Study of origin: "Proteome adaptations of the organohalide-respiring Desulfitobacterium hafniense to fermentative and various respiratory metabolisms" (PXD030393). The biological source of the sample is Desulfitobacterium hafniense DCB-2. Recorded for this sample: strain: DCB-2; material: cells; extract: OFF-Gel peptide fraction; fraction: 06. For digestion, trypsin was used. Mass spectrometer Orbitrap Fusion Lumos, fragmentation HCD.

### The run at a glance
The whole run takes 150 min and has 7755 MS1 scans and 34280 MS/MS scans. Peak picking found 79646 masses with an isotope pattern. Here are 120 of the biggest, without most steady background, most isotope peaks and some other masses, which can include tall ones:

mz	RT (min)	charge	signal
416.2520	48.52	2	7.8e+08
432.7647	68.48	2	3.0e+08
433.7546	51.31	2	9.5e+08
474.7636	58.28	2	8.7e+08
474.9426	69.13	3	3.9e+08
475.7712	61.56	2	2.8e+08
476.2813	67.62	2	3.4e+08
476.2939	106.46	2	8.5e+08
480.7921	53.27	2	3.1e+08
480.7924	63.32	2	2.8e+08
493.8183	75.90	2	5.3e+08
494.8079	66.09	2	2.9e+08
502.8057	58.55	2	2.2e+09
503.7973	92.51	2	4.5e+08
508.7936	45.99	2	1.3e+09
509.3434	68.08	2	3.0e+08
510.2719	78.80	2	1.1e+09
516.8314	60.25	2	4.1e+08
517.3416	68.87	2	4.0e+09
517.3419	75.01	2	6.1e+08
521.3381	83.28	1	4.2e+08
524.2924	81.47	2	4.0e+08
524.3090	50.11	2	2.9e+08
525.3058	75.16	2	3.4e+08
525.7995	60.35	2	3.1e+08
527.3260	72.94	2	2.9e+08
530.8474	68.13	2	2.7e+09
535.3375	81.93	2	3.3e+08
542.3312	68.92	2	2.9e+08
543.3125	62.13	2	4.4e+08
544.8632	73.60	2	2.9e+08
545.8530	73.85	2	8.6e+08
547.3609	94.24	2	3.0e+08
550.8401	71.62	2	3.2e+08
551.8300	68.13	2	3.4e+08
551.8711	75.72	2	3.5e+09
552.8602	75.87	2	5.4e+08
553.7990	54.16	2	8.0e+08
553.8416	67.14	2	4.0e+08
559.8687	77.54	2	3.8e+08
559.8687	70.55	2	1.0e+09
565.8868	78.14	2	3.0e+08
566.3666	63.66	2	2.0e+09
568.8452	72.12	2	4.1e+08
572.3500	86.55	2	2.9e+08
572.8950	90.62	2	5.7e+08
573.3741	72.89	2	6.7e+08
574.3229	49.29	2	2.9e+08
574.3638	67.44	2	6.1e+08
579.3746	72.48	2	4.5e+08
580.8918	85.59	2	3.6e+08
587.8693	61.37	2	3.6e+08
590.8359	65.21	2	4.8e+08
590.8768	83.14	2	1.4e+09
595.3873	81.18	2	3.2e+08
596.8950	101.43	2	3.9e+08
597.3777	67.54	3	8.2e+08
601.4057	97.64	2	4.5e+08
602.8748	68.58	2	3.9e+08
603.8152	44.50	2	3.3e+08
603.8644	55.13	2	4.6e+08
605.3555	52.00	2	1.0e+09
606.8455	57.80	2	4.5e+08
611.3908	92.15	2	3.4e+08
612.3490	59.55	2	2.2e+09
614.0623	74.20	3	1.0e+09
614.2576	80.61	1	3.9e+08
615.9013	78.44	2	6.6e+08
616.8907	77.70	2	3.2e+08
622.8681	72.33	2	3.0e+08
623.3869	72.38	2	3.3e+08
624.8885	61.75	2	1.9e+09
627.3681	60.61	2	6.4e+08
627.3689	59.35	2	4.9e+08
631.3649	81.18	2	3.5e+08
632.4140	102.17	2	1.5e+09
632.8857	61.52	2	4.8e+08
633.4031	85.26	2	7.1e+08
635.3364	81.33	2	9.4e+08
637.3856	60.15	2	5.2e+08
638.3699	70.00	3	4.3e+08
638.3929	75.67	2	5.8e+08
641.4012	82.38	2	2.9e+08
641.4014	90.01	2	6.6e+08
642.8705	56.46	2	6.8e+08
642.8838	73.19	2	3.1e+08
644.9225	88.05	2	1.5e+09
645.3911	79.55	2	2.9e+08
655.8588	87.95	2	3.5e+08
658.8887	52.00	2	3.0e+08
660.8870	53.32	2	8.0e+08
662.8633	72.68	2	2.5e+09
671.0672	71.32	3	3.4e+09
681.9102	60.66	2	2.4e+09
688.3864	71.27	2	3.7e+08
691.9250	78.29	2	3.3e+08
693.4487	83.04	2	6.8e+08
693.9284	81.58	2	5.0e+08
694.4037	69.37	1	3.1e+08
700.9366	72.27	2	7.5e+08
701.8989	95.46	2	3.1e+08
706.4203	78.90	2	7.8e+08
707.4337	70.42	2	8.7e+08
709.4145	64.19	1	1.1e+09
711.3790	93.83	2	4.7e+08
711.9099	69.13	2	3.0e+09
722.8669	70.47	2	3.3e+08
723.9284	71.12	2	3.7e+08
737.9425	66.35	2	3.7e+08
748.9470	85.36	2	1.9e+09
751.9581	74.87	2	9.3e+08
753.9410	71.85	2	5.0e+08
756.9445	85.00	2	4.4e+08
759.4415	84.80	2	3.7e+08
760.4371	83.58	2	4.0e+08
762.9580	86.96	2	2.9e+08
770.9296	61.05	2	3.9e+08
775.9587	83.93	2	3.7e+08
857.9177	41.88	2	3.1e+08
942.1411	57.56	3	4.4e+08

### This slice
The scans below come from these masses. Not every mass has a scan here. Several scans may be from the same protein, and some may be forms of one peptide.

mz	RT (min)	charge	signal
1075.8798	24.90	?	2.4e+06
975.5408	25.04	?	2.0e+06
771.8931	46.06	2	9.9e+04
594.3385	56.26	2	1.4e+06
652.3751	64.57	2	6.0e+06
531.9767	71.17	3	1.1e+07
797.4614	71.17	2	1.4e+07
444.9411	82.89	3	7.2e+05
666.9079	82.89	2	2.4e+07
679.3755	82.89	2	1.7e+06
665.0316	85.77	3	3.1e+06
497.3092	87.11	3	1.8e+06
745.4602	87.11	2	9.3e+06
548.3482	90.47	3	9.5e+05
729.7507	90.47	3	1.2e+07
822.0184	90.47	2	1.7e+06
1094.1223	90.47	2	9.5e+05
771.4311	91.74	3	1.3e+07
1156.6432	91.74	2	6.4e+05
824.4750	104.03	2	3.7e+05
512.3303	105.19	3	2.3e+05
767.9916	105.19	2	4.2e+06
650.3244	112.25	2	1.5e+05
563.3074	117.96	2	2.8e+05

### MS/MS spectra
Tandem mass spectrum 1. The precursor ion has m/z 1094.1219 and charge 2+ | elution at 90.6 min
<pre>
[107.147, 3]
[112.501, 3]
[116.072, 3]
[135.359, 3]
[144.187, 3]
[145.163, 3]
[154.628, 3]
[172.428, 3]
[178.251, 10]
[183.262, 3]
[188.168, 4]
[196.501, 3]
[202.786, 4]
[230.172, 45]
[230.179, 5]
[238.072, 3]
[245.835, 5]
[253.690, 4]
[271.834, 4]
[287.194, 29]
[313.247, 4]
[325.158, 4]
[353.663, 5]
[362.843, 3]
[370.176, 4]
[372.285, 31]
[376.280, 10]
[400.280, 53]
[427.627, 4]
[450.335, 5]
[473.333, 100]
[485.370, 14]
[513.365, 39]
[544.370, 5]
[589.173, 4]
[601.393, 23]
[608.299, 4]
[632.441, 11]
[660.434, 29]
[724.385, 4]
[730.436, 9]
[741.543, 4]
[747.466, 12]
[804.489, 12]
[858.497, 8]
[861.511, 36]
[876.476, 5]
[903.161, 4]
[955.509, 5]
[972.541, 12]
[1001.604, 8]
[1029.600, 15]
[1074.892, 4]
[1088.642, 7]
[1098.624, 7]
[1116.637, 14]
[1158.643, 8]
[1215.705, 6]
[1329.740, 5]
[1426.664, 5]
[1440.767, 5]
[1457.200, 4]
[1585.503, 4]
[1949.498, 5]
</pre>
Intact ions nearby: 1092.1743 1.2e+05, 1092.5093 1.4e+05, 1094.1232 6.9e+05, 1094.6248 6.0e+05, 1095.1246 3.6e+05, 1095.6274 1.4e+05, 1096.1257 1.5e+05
Peak annotations:
- 376.28: y1
- 473.33: y2
- 544.37: y3
- 601.39: y4
- 730.44: y5
- 858.50: y6
- 972.54: y7
- 1158.64: y9
- 1440.77: y13
- 287.19: b1
- 400.28: b2
- 513.37: b3
- 660.43: b4
- 747.47: b5
- 804.49: b6
- 861.51: b7
- 1029.60: b9
- 1116.64: b10
- 1215.71: b11
- 1329.74: b12
- 955.51: y7-NH3
- 1098.62: b10-H2O
- 372.29: a2
- 485.37: a3
- 632.44: a4
- 1001.60: a9
- 1088.64: a10
- 230.17: cleaved tag
Best hit: [TMT6plex]-GIIFSGGPASVNQEGAPK[TMT6plex]
Estimated probability: 99%

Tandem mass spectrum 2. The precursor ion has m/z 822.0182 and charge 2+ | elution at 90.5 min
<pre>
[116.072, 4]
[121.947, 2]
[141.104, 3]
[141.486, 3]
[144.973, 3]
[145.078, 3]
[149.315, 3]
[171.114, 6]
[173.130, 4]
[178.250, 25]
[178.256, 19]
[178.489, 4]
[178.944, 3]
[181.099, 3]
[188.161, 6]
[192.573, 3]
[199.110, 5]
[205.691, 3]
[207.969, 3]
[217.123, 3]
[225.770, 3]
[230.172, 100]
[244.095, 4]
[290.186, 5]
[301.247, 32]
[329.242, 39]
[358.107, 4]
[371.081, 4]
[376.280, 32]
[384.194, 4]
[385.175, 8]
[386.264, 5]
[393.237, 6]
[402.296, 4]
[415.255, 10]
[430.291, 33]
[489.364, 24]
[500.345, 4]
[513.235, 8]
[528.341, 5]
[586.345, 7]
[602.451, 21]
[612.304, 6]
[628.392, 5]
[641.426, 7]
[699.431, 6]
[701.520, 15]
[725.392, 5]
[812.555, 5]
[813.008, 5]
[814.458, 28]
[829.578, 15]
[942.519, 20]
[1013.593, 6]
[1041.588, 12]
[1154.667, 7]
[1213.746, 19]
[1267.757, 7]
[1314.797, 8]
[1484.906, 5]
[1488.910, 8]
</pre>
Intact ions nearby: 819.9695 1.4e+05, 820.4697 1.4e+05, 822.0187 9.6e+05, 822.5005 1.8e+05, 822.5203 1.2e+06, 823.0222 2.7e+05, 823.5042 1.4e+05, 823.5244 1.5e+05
Peak annotations:
- 376.28: y1
- 489.36: y2
- 602.45: y3
- 701.52: y4
- 829.58: y5
- 1213.75: y9
- 1314.80: y10
- 329.24: b1
- 430.29: b2
- 628.39: b4
- 699.43: b5
- 814.46: b6
- 942.52: b7
- 1041.59: b8
- 1154.67: b9
- 1267.76: b10
- 812.56: y5-NH3
- 301.25: a1
- 402.30: a2
- 1013.59: a8
- 813.01: precursor-H2O++
- 171.11: int TP-CO
- 181.10: int TP-H2O
- 199.11: int TP
- 244.10: int DQ
- 385.18: int PTAD
- 513.24: int PTADQ
- 612.30: int PTADQV
- 230.17: cleaved tag
Best hit: [TMT6plex]-VTPTADQVLLK[TMT6plex]
Estimated probability: 99%

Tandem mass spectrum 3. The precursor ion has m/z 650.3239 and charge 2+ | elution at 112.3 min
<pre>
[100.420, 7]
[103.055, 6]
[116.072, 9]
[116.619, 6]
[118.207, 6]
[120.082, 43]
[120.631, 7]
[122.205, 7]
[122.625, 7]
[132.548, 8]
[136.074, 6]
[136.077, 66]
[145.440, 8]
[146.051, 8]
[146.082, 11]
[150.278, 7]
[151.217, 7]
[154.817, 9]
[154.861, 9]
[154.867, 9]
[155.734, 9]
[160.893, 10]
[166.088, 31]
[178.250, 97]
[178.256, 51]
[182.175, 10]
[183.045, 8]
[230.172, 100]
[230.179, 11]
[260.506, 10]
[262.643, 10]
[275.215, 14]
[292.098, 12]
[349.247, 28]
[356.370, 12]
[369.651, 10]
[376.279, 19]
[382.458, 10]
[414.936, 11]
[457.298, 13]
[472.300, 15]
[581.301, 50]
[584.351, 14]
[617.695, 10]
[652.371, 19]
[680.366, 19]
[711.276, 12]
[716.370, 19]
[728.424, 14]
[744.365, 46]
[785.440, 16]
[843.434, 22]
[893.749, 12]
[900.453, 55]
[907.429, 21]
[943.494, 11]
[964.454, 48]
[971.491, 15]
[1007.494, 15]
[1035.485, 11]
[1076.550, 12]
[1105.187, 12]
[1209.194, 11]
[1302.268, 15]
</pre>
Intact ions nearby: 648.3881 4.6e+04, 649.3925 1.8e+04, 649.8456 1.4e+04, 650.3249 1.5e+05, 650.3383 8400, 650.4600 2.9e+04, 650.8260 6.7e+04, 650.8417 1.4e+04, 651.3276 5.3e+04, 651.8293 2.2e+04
Peak annotations:
- 166.09: y1
- 581.30: b3
- 744.37: b4
- 907.43: b5
- 964.45: b6
- 1035.49: b7
- 680.37: b4-CH4SO
- 843.43: b5-CH4SO
- 900.45: b6-CH4SO
- 971.49: b7-CH4SO
- 349.25: a1
- 716.37: a4
- 1007.49: a7
- 120.08: imm. F
- 136.08: imm. Y
- 230.17: cleaved tag
Best hit: [TMT6plex]-FM[Oxidation]GYYGAVF
Estimated probability: 99%

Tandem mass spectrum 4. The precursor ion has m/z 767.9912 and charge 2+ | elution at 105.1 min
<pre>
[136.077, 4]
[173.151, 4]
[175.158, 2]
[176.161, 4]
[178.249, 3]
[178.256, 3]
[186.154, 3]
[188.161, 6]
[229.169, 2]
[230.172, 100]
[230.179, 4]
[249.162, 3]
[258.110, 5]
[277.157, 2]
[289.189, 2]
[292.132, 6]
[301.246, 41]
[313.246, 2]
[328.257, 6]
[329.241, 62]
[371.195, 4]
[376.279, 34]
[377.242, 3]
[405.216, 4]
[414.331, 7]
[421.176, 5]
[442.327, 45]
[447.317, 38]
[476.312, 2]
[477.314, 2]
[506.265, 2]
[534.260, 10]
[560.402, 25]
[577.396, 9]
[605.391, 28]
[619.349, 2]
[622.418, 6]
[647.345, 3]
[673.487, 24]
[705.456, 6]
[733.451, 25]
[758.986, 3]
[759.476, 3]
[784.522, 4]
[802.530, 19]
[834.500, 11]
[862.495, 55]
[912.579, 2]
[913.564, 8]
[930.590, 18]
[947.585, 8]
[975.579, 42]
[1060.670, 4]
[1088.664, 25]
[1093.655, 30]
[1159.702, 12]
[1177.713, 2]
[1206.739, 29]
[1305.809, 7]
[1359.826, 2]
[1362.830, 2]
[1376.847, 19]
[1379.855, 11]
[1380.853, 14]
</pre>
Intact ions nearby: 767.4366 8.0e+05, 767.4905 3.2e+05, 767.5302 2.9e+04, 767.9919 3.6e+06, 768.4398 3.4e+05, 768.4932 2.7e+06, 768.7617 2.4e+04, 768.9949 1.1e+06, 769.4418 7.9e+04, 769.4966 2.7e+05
Peak annotations:
- 376.28: y1
- 447.32: y2
- 560.40: y3
- 673.49: y4
- 802.53: y5
- 930.59: y6
- 1093.66: y7
- 1206.74: y8
- 329.24: b1
- 442.33: b2
- 605.39: b3
- 733.45: b4
- 862.50: b5
- 975.58: b6
- 1088.66: b7
- 1159.70: b8
- 784.52: y5-H2O
- 912.58: y6-H2O
- 913.56: y6-NH3
- 301.25: a1
- 414.33: a2
- 577.40: a3
- 705.46: a4
- 834.50: a5
- 947.59: a6
- 1060.67: a7
- 758.99: precursor-H2O++
- 759.48: precursor-NH3++
- 249.16: int LY-CO
- 258.11: int QE
- 277.16: int LY
- 292.13: int YQ
- 371.20: int QEL
- 405.22: int LYQ
- 421.18: int YQE
- 534.26: int LYQE
- 136.08: imm. Y
- 230.17: cleaved tag
Best hit: [TMT6plex]-VLYQELLAK[TMT6plex]
Estimated probability: 99%

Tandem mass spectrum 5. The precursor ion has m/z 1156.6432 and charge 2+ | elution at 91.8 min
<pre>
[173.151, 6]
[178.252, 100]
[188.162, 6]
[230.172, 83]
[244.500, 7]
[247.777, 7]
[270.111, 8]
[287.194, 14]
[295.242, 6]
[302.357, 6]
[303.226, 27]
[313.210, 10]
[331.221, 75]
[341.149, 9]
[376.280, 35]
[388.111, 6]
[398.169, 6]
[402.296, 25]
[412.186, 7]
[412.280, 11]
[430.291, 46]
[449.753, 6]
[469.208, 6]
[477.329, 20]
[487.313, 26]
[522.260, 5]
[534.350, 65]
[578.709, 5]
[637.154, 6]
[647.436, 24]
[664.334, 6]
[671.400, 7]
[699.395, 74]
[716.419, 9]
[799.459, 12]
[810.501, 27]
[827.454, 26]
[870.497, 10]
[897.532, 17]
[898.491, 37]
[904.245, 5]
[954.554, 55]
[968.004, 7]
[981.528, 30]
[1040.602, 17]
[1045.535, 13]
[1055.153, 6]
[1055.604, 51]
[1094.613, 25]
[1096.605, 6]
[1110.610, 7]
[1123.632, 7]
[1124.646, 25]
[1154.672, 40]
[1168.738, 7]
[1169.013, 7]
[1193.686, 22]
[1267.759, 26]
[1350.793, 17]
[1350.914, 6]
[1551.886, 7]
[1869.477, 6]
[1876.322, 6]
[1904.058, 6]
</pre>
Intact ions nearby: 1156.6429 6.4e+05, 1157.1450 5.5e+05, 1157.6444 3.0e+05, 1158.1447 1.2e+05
Peak annotations:
- 376.28: y1
- 477.33: y2
- 534.35: y3
- 647.44: y4
- 810.50: y5
- 897.53: y6
- 954.55: y7
- 1055.60: y8
- 1154.67: y9
- 1267.76: y10
- 331.22: b1
- 430.29: b2
- 487.31: b3
- 699.40: b5
- 827.45: b6
- 898.49: b7
- 1045.54: b8
- 1350.79: y11-CH4SO
- 412.28: b2-H2O
- 981.53: b8-CH4SO
- 1094.61: b9-CH4SO
- 1193.69: b10-CH4SO
- 303.23: a1
- 402.30: a2
- 671.40: a5
- 799.46: a6
- 870.50: a7
- 1124.65: precursor-CH4SO++
- 270.11: int GPD
- 341.15: int PDQ
- 398.17: int GPDQ
- 412.19: int PDQA
- 230.17: cleaved tag
Best hit: [TMT6plex]-TVGPDQAM[Oxidation]IVTGSYLGTK[TMT6plex]
Estimated probability: 99%

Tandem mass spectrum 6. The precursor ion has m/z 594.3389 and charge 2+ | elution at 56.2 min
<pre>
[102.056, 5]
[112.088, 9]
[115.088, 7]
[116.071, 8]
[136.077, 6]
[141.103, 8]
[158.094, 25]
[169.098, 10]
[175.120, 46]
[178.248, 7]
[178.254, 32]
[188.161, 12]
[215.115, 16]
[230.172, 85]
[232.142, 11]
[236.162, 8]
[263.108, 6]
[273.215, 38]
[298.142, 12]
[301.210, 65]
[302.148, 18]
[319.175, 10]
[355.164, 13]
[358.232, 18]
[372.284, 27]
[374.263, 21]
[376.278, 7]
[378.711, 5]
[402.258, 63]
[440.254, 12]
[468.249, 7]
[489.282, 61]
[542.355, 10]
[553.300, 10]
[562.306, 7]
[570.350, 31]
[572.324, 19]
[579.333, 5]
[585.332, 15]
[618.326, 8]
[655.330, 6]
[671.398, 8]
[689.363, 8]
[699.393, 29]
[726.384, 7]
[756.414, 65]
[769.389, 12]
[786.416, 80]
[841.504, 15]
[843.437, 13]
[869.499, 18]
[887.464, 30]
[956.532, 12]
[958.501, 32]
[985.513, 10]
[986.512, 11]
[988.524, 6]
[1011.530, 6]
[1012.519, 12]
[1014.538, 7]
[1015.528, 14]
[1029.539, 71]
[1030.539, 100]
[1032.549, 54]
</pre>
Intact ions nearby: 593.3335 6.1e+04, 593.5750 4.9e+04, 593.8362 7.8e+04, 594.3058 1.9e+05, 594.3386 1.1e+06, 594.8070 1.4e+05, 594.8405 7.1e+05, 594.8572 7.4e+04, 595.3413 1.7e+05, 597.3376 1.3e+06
Peak annotations:
- 175.12: y1
- 232.14: y2
- 319.18: y3
- 489.28: y5
- 618.33: y6
- 689.36: y7
- 786.42: y8
- 887.46: y9
- 301.21: b1
- 402.26: b2
- 570.35: b4
- 699.39: b5
- 756.41: b6
- 869.50: b7
- 956.53: b8
- 158.09: y1-NH3
- 215.12: y2-NH3
- 302.15: y3-NH3
- 769.39: y8-NH3
- 273.22: a1
- 374.26: a2
- 542.36: a4
- 671.40: a5
- 841.50: a7
- 585.33: precursor-H2O++
- 141.10: int PA-CO
- 169.10: int PA
- 298.14: int PAE
- 355.16: int PAEG
- 468.25: int PAEGL
- 102.06: imm. E
- 112.09: imm. R-NH3
- 230.17: cleaved tag
Best hit: [TMT6plex]-ATPAEGLSGR
Estimated probability: 99%

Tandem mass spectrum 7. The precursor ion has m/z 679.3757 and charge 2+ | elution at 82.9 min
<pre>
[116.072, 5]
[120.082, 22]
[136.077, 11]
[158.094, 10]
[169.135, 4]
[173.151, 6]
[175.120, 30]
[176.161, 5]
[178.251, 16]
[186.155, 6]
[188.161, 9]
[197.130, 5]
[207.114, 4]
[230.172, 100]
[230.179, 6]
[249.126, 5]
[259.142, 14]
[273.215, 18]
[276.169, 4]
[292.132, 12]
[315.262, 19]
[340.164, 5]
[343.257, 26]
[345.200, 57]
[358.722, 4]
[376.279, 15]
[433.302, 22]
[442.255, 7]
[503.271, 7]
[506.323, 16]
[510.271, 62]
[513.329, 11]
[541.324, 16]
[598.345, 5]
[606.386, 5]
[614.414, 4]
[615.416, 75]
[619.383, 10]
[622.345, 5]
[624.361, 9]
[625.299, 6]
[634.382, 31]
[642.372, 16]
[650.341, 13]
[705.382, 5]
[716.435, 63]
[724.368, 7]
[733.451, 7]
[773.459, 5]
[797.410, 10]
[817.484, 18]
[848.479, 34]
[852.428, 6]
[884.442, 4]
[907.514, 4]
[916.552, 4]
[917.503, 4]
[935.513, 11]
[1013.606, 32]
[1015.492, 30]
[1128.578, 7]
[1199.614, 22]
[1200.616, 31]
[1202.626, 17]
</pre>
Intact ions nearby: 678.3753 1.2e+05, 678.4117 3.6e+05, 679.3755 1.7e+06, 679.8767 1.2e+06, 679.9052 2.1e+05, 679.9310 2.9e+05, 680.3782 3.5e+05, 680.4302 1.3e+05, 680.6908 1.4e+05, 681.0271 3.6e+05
Peak annotations:
- 175.12: y1
- 276.17: y2
- 510.27: y4
- 625.30: y5
- 724.37: y6
- 852.43: y7
- 1015.49: y8
- 343.26: b1
- 506.32: b2
- 634.38: b3
- 733.45: b4
- 848.48: b5
- 935.51: b6
- 158.09: y1-NH3
- 259.14: y2-NH3
- 917.50: b6-H2O
- 315.26: a1
- 606.39: a3
- 907.51: a6
- 120.08: imm. F
- 136.08: imm. Y
- 230.17: cleaved tag
Best hit: [TMT6plex]-IYQVDSFTR
Estimated probability: 99%

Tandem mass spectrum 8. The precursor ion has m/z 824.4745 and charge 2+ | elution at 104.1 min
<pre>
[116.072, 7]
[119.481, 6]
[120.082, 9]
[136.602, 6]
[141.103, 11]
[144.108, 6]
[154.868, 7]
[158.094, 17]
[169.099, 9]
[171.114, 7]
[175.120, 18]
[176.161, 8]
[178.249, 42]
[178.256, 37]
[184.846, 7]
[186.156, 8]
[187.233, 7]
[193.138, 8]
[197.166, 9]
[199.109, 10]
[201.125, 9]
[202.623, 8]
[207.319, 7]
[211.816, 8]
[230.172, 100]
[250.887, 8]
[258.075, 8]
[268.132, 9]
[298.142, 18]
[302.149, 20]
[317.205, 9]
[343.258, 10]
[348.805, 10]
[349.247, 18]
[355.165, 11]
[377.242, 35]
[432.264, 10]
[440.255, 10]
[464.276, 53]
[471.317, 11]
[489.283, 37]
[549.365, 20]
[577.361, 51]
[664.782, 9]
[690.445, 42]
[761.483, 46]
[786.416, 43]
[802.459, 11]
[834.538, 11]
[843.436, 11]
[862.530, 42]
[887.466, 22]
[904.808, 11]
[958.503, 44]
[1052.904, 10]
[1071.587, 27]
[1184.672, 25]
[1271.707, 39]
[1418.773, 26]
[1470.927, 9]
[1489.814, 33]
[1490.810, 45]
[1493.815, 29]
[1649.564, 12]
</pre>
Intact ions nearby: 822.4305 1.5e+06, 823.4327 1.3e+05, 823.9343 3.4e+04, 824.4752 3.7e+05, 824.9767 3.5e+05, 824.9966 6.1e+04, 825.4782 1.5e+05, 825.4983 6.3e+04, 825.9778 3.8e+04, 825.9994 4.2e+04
Against scan 6, the neutral mass is about 460.27 Da heavier. Shared peaks include that scan's y1, y5, y8 and y9. Moved by the same mass: scan 6's b1 to 761.48 (b5 here), b2 to 862.53 (b6 here).
Peak annotations:
- 175.12: y1
- 432.26: y4
- 489.28: y5
- 786.42: y8
- 887.47: y9
- 958.50: y10
- 1071.59: y11
- 1184.67: y12
- 1271.71: y13
- 377.24: b1
- 464.28: b2
- 577.36: b3
- 690.45: b4
- 761.48: b5
- 862.53: b6
- 158.09: y1-NH3
- 302.15: y3-NH3
- 349.25: a1
- 549.37: a3
- 834.54: a6
- 141.10: int PA-CO
- 169.10: int PA
- 171.11: int GL
- 199.11: int TP
- 201.13: int SL
- 298.14: int PAE
- 355.17: int PAEG
- 120.08: imm. F
- 230.17: cleaved tag
Best hit: [TMT6plex]-FSLLATPAEGLSGR
Estimated probability: 99%

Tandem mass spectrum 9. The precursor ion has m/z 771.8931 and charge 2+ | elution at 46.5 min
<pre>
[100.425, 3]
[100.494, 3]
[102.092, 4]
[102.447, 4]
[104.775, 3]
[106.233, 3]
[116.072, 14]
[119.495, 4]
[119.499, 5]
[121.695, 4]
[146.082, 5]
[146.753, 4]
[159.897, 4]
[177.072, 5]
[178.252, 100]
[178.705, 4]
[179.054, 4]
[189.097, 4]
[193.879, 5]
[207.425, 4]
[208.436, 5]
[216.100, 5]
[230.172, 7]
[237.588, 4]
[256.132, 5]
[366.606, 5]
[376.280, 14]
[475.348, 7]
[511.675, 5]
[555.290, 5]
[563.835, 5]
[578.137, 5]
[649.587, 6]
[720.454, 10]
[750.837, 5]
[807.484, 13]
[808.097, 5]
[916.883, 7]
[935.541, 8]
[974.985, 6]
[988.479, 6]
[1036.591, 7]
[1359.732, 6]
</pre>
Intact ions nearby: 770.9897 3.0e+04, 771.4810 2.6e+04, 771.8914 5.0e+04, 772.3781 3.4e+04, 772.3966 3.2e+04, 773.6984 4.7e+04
Peak annotations: no ion series assigned
Best hit: no reliable match

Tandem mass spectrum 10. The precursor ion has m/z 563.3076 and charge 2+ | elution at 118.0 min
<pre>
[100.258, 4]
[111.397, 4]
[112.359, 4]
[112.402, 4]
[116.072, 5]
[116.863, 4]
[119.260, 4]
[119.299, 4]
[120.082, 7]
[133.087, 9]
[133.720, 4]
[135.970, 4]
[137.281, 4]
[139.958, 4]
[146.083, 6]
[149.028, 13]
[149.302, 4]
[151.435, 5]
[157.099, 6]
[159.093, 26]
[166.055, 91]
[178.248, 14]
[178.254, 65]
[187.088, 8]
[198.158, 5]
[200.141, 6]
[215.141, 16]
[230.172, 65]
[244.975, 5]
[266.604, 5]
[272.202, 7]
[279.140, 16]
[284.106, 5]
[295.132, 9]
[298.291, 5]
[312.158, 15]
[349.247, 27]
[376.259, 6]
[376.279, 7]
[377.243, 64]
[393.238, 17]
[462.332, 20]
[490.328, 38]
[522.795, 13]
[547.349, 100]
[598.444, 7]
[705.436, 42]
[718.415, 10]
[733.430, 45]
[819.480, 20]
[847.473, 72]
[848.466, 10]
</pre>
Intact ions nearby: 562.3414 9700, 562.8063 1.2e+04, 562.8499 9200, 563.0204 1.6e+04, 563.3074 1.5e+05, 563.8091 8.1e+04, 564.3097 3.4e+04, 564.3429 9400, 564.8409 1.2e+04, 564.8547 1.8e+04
Peak annotations:
- 166.06: y1
- 279.14: y2
- 377.24: b1
- 490.33: b2
- 547.35: b3
- 733.43: b4
- 847.47: b5
- 215.14: y2-CH4SO
- 349.25: a1
- 462.33: a2
- 705.44: a4
- 819.48: a5
- 120.08: imm. F
- 159.09: imm. W
- 230.17: cleaved tag
Best hit: [TMT6plex]-FIGWNLM[Oxidation]
Estimated probability: 99%

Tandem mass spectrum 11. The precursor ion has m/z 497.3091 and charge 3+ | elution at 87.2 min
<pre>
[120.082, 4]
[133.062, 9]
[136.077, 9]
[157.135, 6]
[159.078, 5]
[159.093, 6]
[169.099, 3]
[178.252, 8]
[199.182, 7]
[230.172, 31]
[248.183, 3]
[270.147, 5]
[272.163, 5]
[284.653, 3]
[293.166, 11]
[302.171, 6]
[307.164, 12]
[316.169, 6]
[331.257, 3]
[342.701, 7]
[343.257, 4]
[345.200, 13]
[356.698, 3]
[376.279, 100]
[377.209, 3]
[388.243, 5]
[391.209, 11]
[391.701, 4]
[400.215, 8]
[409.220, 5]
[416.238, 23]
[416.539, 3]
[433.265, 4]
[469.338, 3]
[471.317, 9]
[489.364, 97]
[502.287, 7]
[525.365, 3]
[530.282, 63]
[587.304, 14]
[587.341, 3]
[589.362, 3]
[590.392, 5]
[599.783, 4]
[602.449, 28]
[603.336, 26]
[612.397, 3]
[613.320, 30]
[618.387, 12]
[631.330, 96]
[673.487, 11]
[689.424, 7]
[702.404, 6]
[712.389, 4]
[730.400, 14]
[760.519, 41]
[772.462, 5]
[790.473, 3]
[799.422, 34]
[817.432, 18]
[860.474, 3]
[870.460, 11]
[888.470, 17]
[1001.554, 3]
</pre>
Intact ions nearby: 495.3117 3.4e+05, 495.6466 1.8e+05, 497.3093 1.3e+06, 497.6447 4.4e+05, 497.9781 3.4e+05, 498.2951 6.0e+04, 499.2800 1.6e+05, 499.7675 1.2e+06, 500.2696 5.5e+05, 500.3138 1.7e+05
Peak annotations:
- 376.28: y1
- 489.36: y2
- 602.45: y3
- 673.49: y4
- 760.52: y5
- 345.20: b1
- 416.24: b2
- 530.28: b3
- 631.33: b4
- 730.40: b5
- 817.43: b6
- 888.47: b7
- 1001.55: b8
- 613.32: b4-H2O
- 712.39: b5-H2O
- 799.42: b6-H2O
- 870.46: b7-H2O
- 388.24: a2
- 502.29: a3
- 603.34: a4
- 702.40: a5
- 860.47: a7
- 159.08: int SA
- 272.16: int SAL
- 230.17: cleaved tag
Best hit: [TMT6plex]-DANTVSALIK[TMT6plex]
Estimated probability: 99%

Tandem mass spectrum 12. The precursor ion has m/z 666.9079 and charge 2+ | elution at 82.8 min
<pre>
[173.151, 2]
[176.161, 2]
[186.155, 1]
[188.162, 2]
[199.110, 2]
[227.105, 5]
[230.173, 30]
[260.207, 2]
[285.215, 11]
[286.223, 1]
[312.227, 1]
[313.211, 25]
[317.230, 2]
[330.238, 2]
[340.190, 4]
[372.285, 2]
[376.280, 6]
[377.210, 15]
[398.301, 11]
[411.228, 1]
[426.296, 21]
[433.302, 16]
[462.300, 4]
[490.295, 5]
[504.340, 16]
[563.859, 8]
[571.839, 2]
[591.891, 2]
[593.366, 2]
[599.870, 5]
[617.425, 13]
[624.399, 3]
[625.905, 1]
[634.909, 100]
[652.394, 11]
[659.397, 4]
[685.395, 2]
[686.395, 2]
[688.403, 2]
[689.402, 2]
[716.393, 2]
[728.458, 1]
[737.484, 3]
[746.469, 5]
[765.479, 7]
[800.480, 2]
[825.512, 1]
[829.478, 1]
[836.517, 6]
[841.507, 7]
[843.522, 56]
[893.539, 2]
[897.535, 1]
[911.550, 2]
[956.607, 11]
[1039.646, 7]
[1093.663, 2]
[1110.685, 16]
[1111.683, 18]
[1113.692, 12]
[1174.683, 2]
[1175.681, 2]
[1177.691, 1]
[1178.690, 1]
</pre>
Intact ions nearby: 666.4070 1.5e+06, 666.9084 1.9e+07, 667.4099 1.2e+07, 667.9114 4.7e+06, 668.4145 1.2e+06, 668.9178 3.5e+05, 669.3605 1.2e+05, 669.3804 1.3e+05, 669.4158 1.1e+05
Peak annotations:
- 376.28: y1
- 433.30: y2
- 504.34: y3
- 617.43: y4
- 746.47: y5
- 843.52: y6
- 956.61: y7
- 377.21: b1
- 490.30: b2
- 716.39: b4
- 829.48: b5
- 728.46: y5-H2O
- 825.51: y6-H2O
- 426.30: b2-CH4SO
- 652.39: b4-CH4SO
- 765.48: b5-CH4SO
- 836.52: b6-CH4SO
- 893.54: b7-CH4SO
- 462.30: a2
- 634.91: precursor-CH4SO++
- 340.19: int LPE
- 411.23: int PELA
- 230.17: cleaved tag
Best hit: [TMT6plex]-M[Oxidation]LPELAGK[TMT6plex]
Estimated probability: 99%

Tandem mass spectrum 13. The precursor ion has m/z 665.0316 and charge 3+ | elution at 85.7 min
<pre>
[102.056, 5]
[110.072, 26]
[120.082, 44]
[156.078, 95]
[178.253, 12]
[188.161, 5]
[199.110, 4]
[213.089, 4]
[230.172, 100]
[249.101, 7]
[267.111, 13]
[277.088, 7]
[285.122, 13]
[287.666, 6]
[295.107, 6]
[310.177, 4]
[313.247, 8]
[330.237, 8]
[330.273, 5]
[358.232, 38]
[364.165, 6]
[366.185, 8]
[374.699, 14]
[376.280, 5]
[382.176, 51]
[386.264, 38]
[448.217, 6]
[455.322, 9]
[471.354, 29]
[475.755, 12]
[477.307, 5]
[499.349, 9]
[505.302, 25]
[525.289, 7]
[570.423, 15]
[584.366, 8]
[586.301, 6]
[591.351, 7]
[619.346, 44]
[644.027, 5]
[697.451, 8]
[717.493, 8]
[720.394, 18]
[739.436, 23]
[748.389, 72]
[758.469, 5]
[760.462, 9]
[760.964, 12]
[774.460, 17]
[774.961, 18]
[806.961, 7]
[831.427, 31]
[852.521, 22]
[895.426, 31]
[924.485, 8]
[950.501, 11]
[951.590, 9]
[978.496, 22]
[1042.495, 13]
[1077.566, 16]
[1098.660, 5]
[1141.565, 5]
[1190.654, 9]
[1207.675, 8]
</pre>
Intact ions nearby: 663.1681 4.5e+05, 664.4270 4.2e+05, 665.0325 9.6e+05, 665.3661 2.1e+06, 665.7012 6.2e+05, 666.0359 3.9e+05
Peak annotations:
- 156.08: y1
- 285.12: y2
- 382.18: y3
- 739.44: y4
- 852.52: y5
- 951.59: y6
- 1098.66: y7
- 358.23: b1
- 505.30: b2
- 619.35: b3
- 748.39: b4
- 895.43: b5
- 1042.50: b6
- 1141.57: b7
- 267.11: y2-H2O
- 364.17: y3-H2O
- 831.43: b5-CH4SO
- 978.50: b6-CH4SO
- 1077.57: b7-CH4SO
- 1190.65: b8-CH4SO
- 330.24: a1
- 477.31: a2
- 591.35: a3
- 720.39: a4
- 277.09: int EM[Oxidation]
- 455.32: int K[TMT6plex]P
- 471.35: int LK[TMT6plex]
- 570.42: int VLK[TMT6plex]
- 584.37: int K[TMT6plex]PE
- 697.45: int LK[TMT6plex]PE
- 717.49: int FVLK[TMT6plex]
- 102.06: imm. E
- 110.07: imm. H
- 120.08: imm. F
- 230.17: cleaved tag
Best hit: [TMT6plex]-QFNEM[Oxidation]FVLK[TMT6plex]PEH
Estimated probability: 99%

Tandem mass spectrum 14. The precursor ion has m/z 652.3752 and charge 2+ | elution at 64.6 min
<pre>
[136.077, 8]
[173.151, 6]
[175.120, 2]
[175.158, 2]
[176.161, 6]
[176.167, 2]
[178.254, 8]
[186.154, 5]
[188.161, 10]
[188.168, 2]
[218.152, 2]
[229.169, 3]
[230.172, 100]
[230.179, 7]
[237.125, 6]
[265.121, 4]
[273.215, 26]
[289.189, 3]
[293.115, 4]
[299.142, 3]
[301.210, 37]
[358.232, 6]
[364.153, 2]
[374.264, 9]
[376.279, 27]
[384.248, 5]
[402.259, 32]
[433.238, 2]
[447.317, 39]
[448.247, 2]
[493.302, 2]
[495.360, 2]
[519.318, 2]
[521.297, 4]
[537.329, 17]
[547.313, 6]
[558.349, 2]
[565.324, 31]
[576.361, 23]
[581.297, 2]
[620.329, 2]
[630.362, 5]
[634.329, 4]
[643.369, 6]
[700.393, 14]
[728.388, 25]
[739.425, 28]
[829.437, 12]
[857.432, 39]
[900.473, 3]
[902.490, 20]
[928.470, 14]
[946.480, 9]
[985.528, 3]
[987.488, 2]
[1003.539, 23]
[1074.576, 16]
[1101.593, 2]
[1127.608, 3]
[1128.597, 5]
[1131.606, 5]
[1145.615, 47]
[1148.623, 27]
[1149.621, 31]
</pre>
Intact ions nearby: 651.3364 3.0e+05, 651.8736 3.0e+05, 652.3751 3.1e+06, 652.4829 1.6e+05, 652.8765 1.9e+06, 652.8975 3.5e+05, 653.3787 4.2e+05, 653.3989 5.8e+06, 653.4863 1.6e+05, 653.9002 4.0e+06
Peak annotations:
- 376.28: y1
- 447.32: y2
- 576.36: y3
- 739.43: y4
- 902.49: y5
- 1003.54: y6
- 301.21: b1
- 402.26: b2
- 565.32: b3
- 728.39: b4
- 857.43: b5
- 928.47: b6
- 558.35: y3-H2O
- 985.53: y6-H2O
- 384.25: b2-H2O
- 547.31: b3-H2O
- 273.22: a1
- 374.26: a2
- 537.33: a3
- 700.39: a4
- 829.44: a5
- 900.47: a6
- 643.37: precursor-H2O++
- 237.13: int TY-CO
- 265.12: int TY
- 293.12: int YE
- 364.15: int YEA
- 136.08: imm. Y
- 230.17: cleaved tag
Best hit: [TMT6plex]-ATYYEAK[TMT6plex]
Estimated probability: 99%

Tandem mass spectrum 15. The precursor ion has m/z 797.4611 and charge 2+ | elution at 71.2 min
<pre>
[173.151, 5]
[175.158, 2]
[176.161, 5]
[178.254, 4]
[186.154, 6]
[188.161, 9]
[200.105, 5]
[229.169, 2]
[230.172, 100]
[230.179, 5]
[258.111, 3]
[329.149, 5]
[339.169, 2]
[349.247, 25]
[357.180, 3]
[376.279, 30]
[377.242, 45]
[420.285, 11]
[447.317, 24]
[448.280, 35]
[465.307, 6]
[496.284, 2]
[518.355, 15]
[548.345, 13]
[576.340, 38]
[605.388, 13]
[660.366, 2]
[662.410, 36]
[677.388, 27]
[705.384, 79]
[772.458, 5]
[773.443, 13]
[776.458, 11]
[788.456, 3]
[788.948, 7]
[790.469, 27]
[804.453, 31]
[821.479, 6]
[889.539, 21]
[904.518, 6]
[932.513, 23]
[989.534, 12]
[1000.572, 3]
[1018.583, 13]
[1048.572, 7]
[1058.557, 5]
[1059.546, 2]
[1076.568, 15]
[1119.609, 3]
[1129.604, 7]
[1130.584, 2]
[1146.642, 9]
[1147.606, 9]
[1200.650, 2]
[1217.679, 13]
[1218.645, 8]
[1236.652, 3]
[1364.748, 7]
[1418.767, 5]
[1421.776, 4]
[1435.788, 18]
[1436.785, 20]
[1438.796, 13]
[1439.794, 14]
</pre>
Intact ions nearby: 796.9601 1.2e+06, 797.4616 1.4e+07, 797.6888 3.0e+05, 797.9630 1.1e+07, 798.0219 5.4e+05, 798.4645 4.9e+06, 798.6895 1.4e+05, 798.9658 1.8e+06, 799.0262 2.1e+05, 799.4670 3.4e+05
Peak annotations:
- 376.28: y1
- 447.32: y2
- 518.36: y3
- 605.39: y4
- 662.41: y5
- 790.47: y6
- 889.54: y7
- 1018.58: y8
- 1146.64: y9
- 1217.68: y10
- 377.24: b1
- 448.28: b2
- 576.34: b3
- 705.38: b4
- 804.45: b5
- 932.51: b6
- 989.53: b7
- 1076.57: b8
- 1147.61: b9
- 1218.65: b10
- 772.46: y6-H2O
- 773.44: y6-NH3
- 1000.57: y8-H2O
- 1200.65: y10-NH3
- 1058.56: b8-H2O
- 1059.55: b8-NH3
- 1129.60: b9-H2O
- 1130.58: b9-NH3
- 349.25: a1
- 420.29: a2
- 548.35: a3
- 677.39: a4
- 776.46: a5
- 904.52: a6
- 1048.57: a8
- 1119.61: a9
- 788.46: precursor-H2O++
- 788.95: precursor-NH3++
- 200.11: int AQ
- 258.11: int QE
- 329.15: int AQE
- 339.17: int QEV-H2O
- 357.18: int QEV
- 230.17: cleaved tag
Best hit: [TMT6plex]-FAQEVQGSAAK[TMT6plex]
Estimated probability: 99%

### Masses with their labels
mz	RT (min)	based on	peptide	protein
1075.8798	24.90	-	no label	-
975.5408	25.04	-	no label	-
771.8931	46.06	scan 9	no label	-
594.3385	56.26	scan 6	[TMT6plex]-ATPAEGLSGR	Anaerobic ribonucleoside-triphosphate reductase (B8G1P5)
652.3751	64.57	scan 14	[TMT6plex]-ATYYEAK[TMT6plex]	Alkylhydroperoxidase like protein, AhpD family (B8FS90)
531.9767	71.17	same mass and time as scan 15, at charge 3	[TMT6plex]-FAQEVQGSAAK[TMT6plex]	Band 7 protein (B8G2I2)
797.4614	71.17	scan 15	[TMT6plex]-FAQEVQGSAAK[TMT6plex]	Band 7 protein (B8G2I2)
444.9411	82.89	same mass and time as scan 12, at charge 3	[TMT6plex]-M[Oxidation]LPELAGK[TMT6plex]	Band 7 protein (B8G2I2)
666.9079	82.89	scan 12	[TMT6plex]-M[Oxidation]LPELAGK[TMT6plex]	Band 7 protein (B8G2I2)
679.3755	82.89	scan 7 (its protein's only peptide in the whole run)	[TMT6plex]-IYQVDSFTR	Phenazine biosynthesis protein PhzF family (B8FUE5) (rests on one peptide)
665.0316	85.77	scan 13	[TMT6plex]-QFNEM[Oxidation]FVLK[TMT6plex]PEH	Anaerobic ribonucleoside-triphosphate reductase (B8G1P5)
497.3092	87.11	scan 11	[TMT6plex]-DANTVSALIK[TMT6plex]	Prokaryotic membrane lipoprotein lipid attachment site profile (B8G0S2)
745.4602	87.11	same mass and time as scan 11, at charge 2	[TMT6plex]-DANTVSALIK[TMT6plex]	Prokaryotic membrane lipoprotein lipid attachment site profile (B8G0S2)
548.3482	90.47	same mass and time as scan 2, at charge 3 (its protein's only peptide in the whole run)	[TMT6plex]-VTPTADQVLLK[TMT6plex]	Transcriptional regulator, AbiEi antitoxin, Type IV TA system (B8FXQ1) (rests on one peptide)
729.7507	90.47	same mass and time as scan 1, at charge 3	[TMT6plex]-GIIFSGGPASVNQEGAPK[TMT6plex]	guaA
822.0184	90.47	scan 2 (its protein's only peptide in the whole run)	[TMT6plex]-VTPTADQVLLK[TMT6plex]	Transcriptional regulator, AbiEi antitoxin, Type IV TA system (B8FXQ1) (rests on one peptide)
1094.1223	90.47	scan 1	[TMT6plex]-GIIFSGGPASVNQEGAPK[TMT6plex]	guaA
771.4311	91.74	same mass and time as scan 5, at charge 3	[TMT6plex]-TVGPDQAM[Oxidation]IVTGSYLGTK[TMT6plex]	Band 7 protein (B8G2I2)
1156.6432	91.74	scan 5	[TMT6plex]-TVGPDQAM[Oxidation]IVTGSYLGTK[TMT6plex]	Band 7 protein (B8G2I2)
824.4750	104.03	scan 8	[TMT6plex]-FSLLATPAEGLSGR	Anaerobic ribonucleoside-triphosphate reductase (B8G1P5)
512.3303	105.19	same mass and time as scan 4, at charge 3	[TMT6plex]-VLYQELLAK[TMT6plex]	Prokaryotic membrane lipoprotein lipid attachment site profile (B8G0S2)
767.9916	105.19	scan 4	[TMT6plex]-VLYQELLAK[TMT6plex]	Prokaryotic membrane lipoprotein lipid attachment site profile (B8G0S2)
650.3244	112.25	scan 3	[TMT6plex]-FM[Oxidation]GYYGAVF	Alkylhydroperoxidase like protein, AhpD family (B8FS90)
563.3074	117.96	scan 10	[TMT6plex]-FIGWNLM[Oxidation]	GCN5-related N-acetyltransferase (B8FS21)

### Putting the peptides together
- Scans 3 and 14: 2 peptides of Alkylhydroperoxidase like protein, AhpD family (Dhaf_3862, B8FS90). These scans cover residues 2-8 and 27-35 of its 110 residues.
- Scans 4 and 11: 2 peptides of Prokaryotic membrane lipoprotein lipid attachment site profile (Dhaf_0273, B8G0S2). These scans cover residues 48-56 and 289-298 of its 301 residues.
- Scans 5, 12 and 15: 3 peptides of Band 7 protein (Dhaf_3314, B8G2I2). These scans cover residues 28-45, 161-171 and 416-423 of its 495 residues.
- Scans 6, 8 and 13: 3 peptides of Anaerobic ribonucleoside-triphosphate reductase (Dhaf_0351, B8G1P5). These scans cover residues 144-155 and 612-625 of its 789 residues.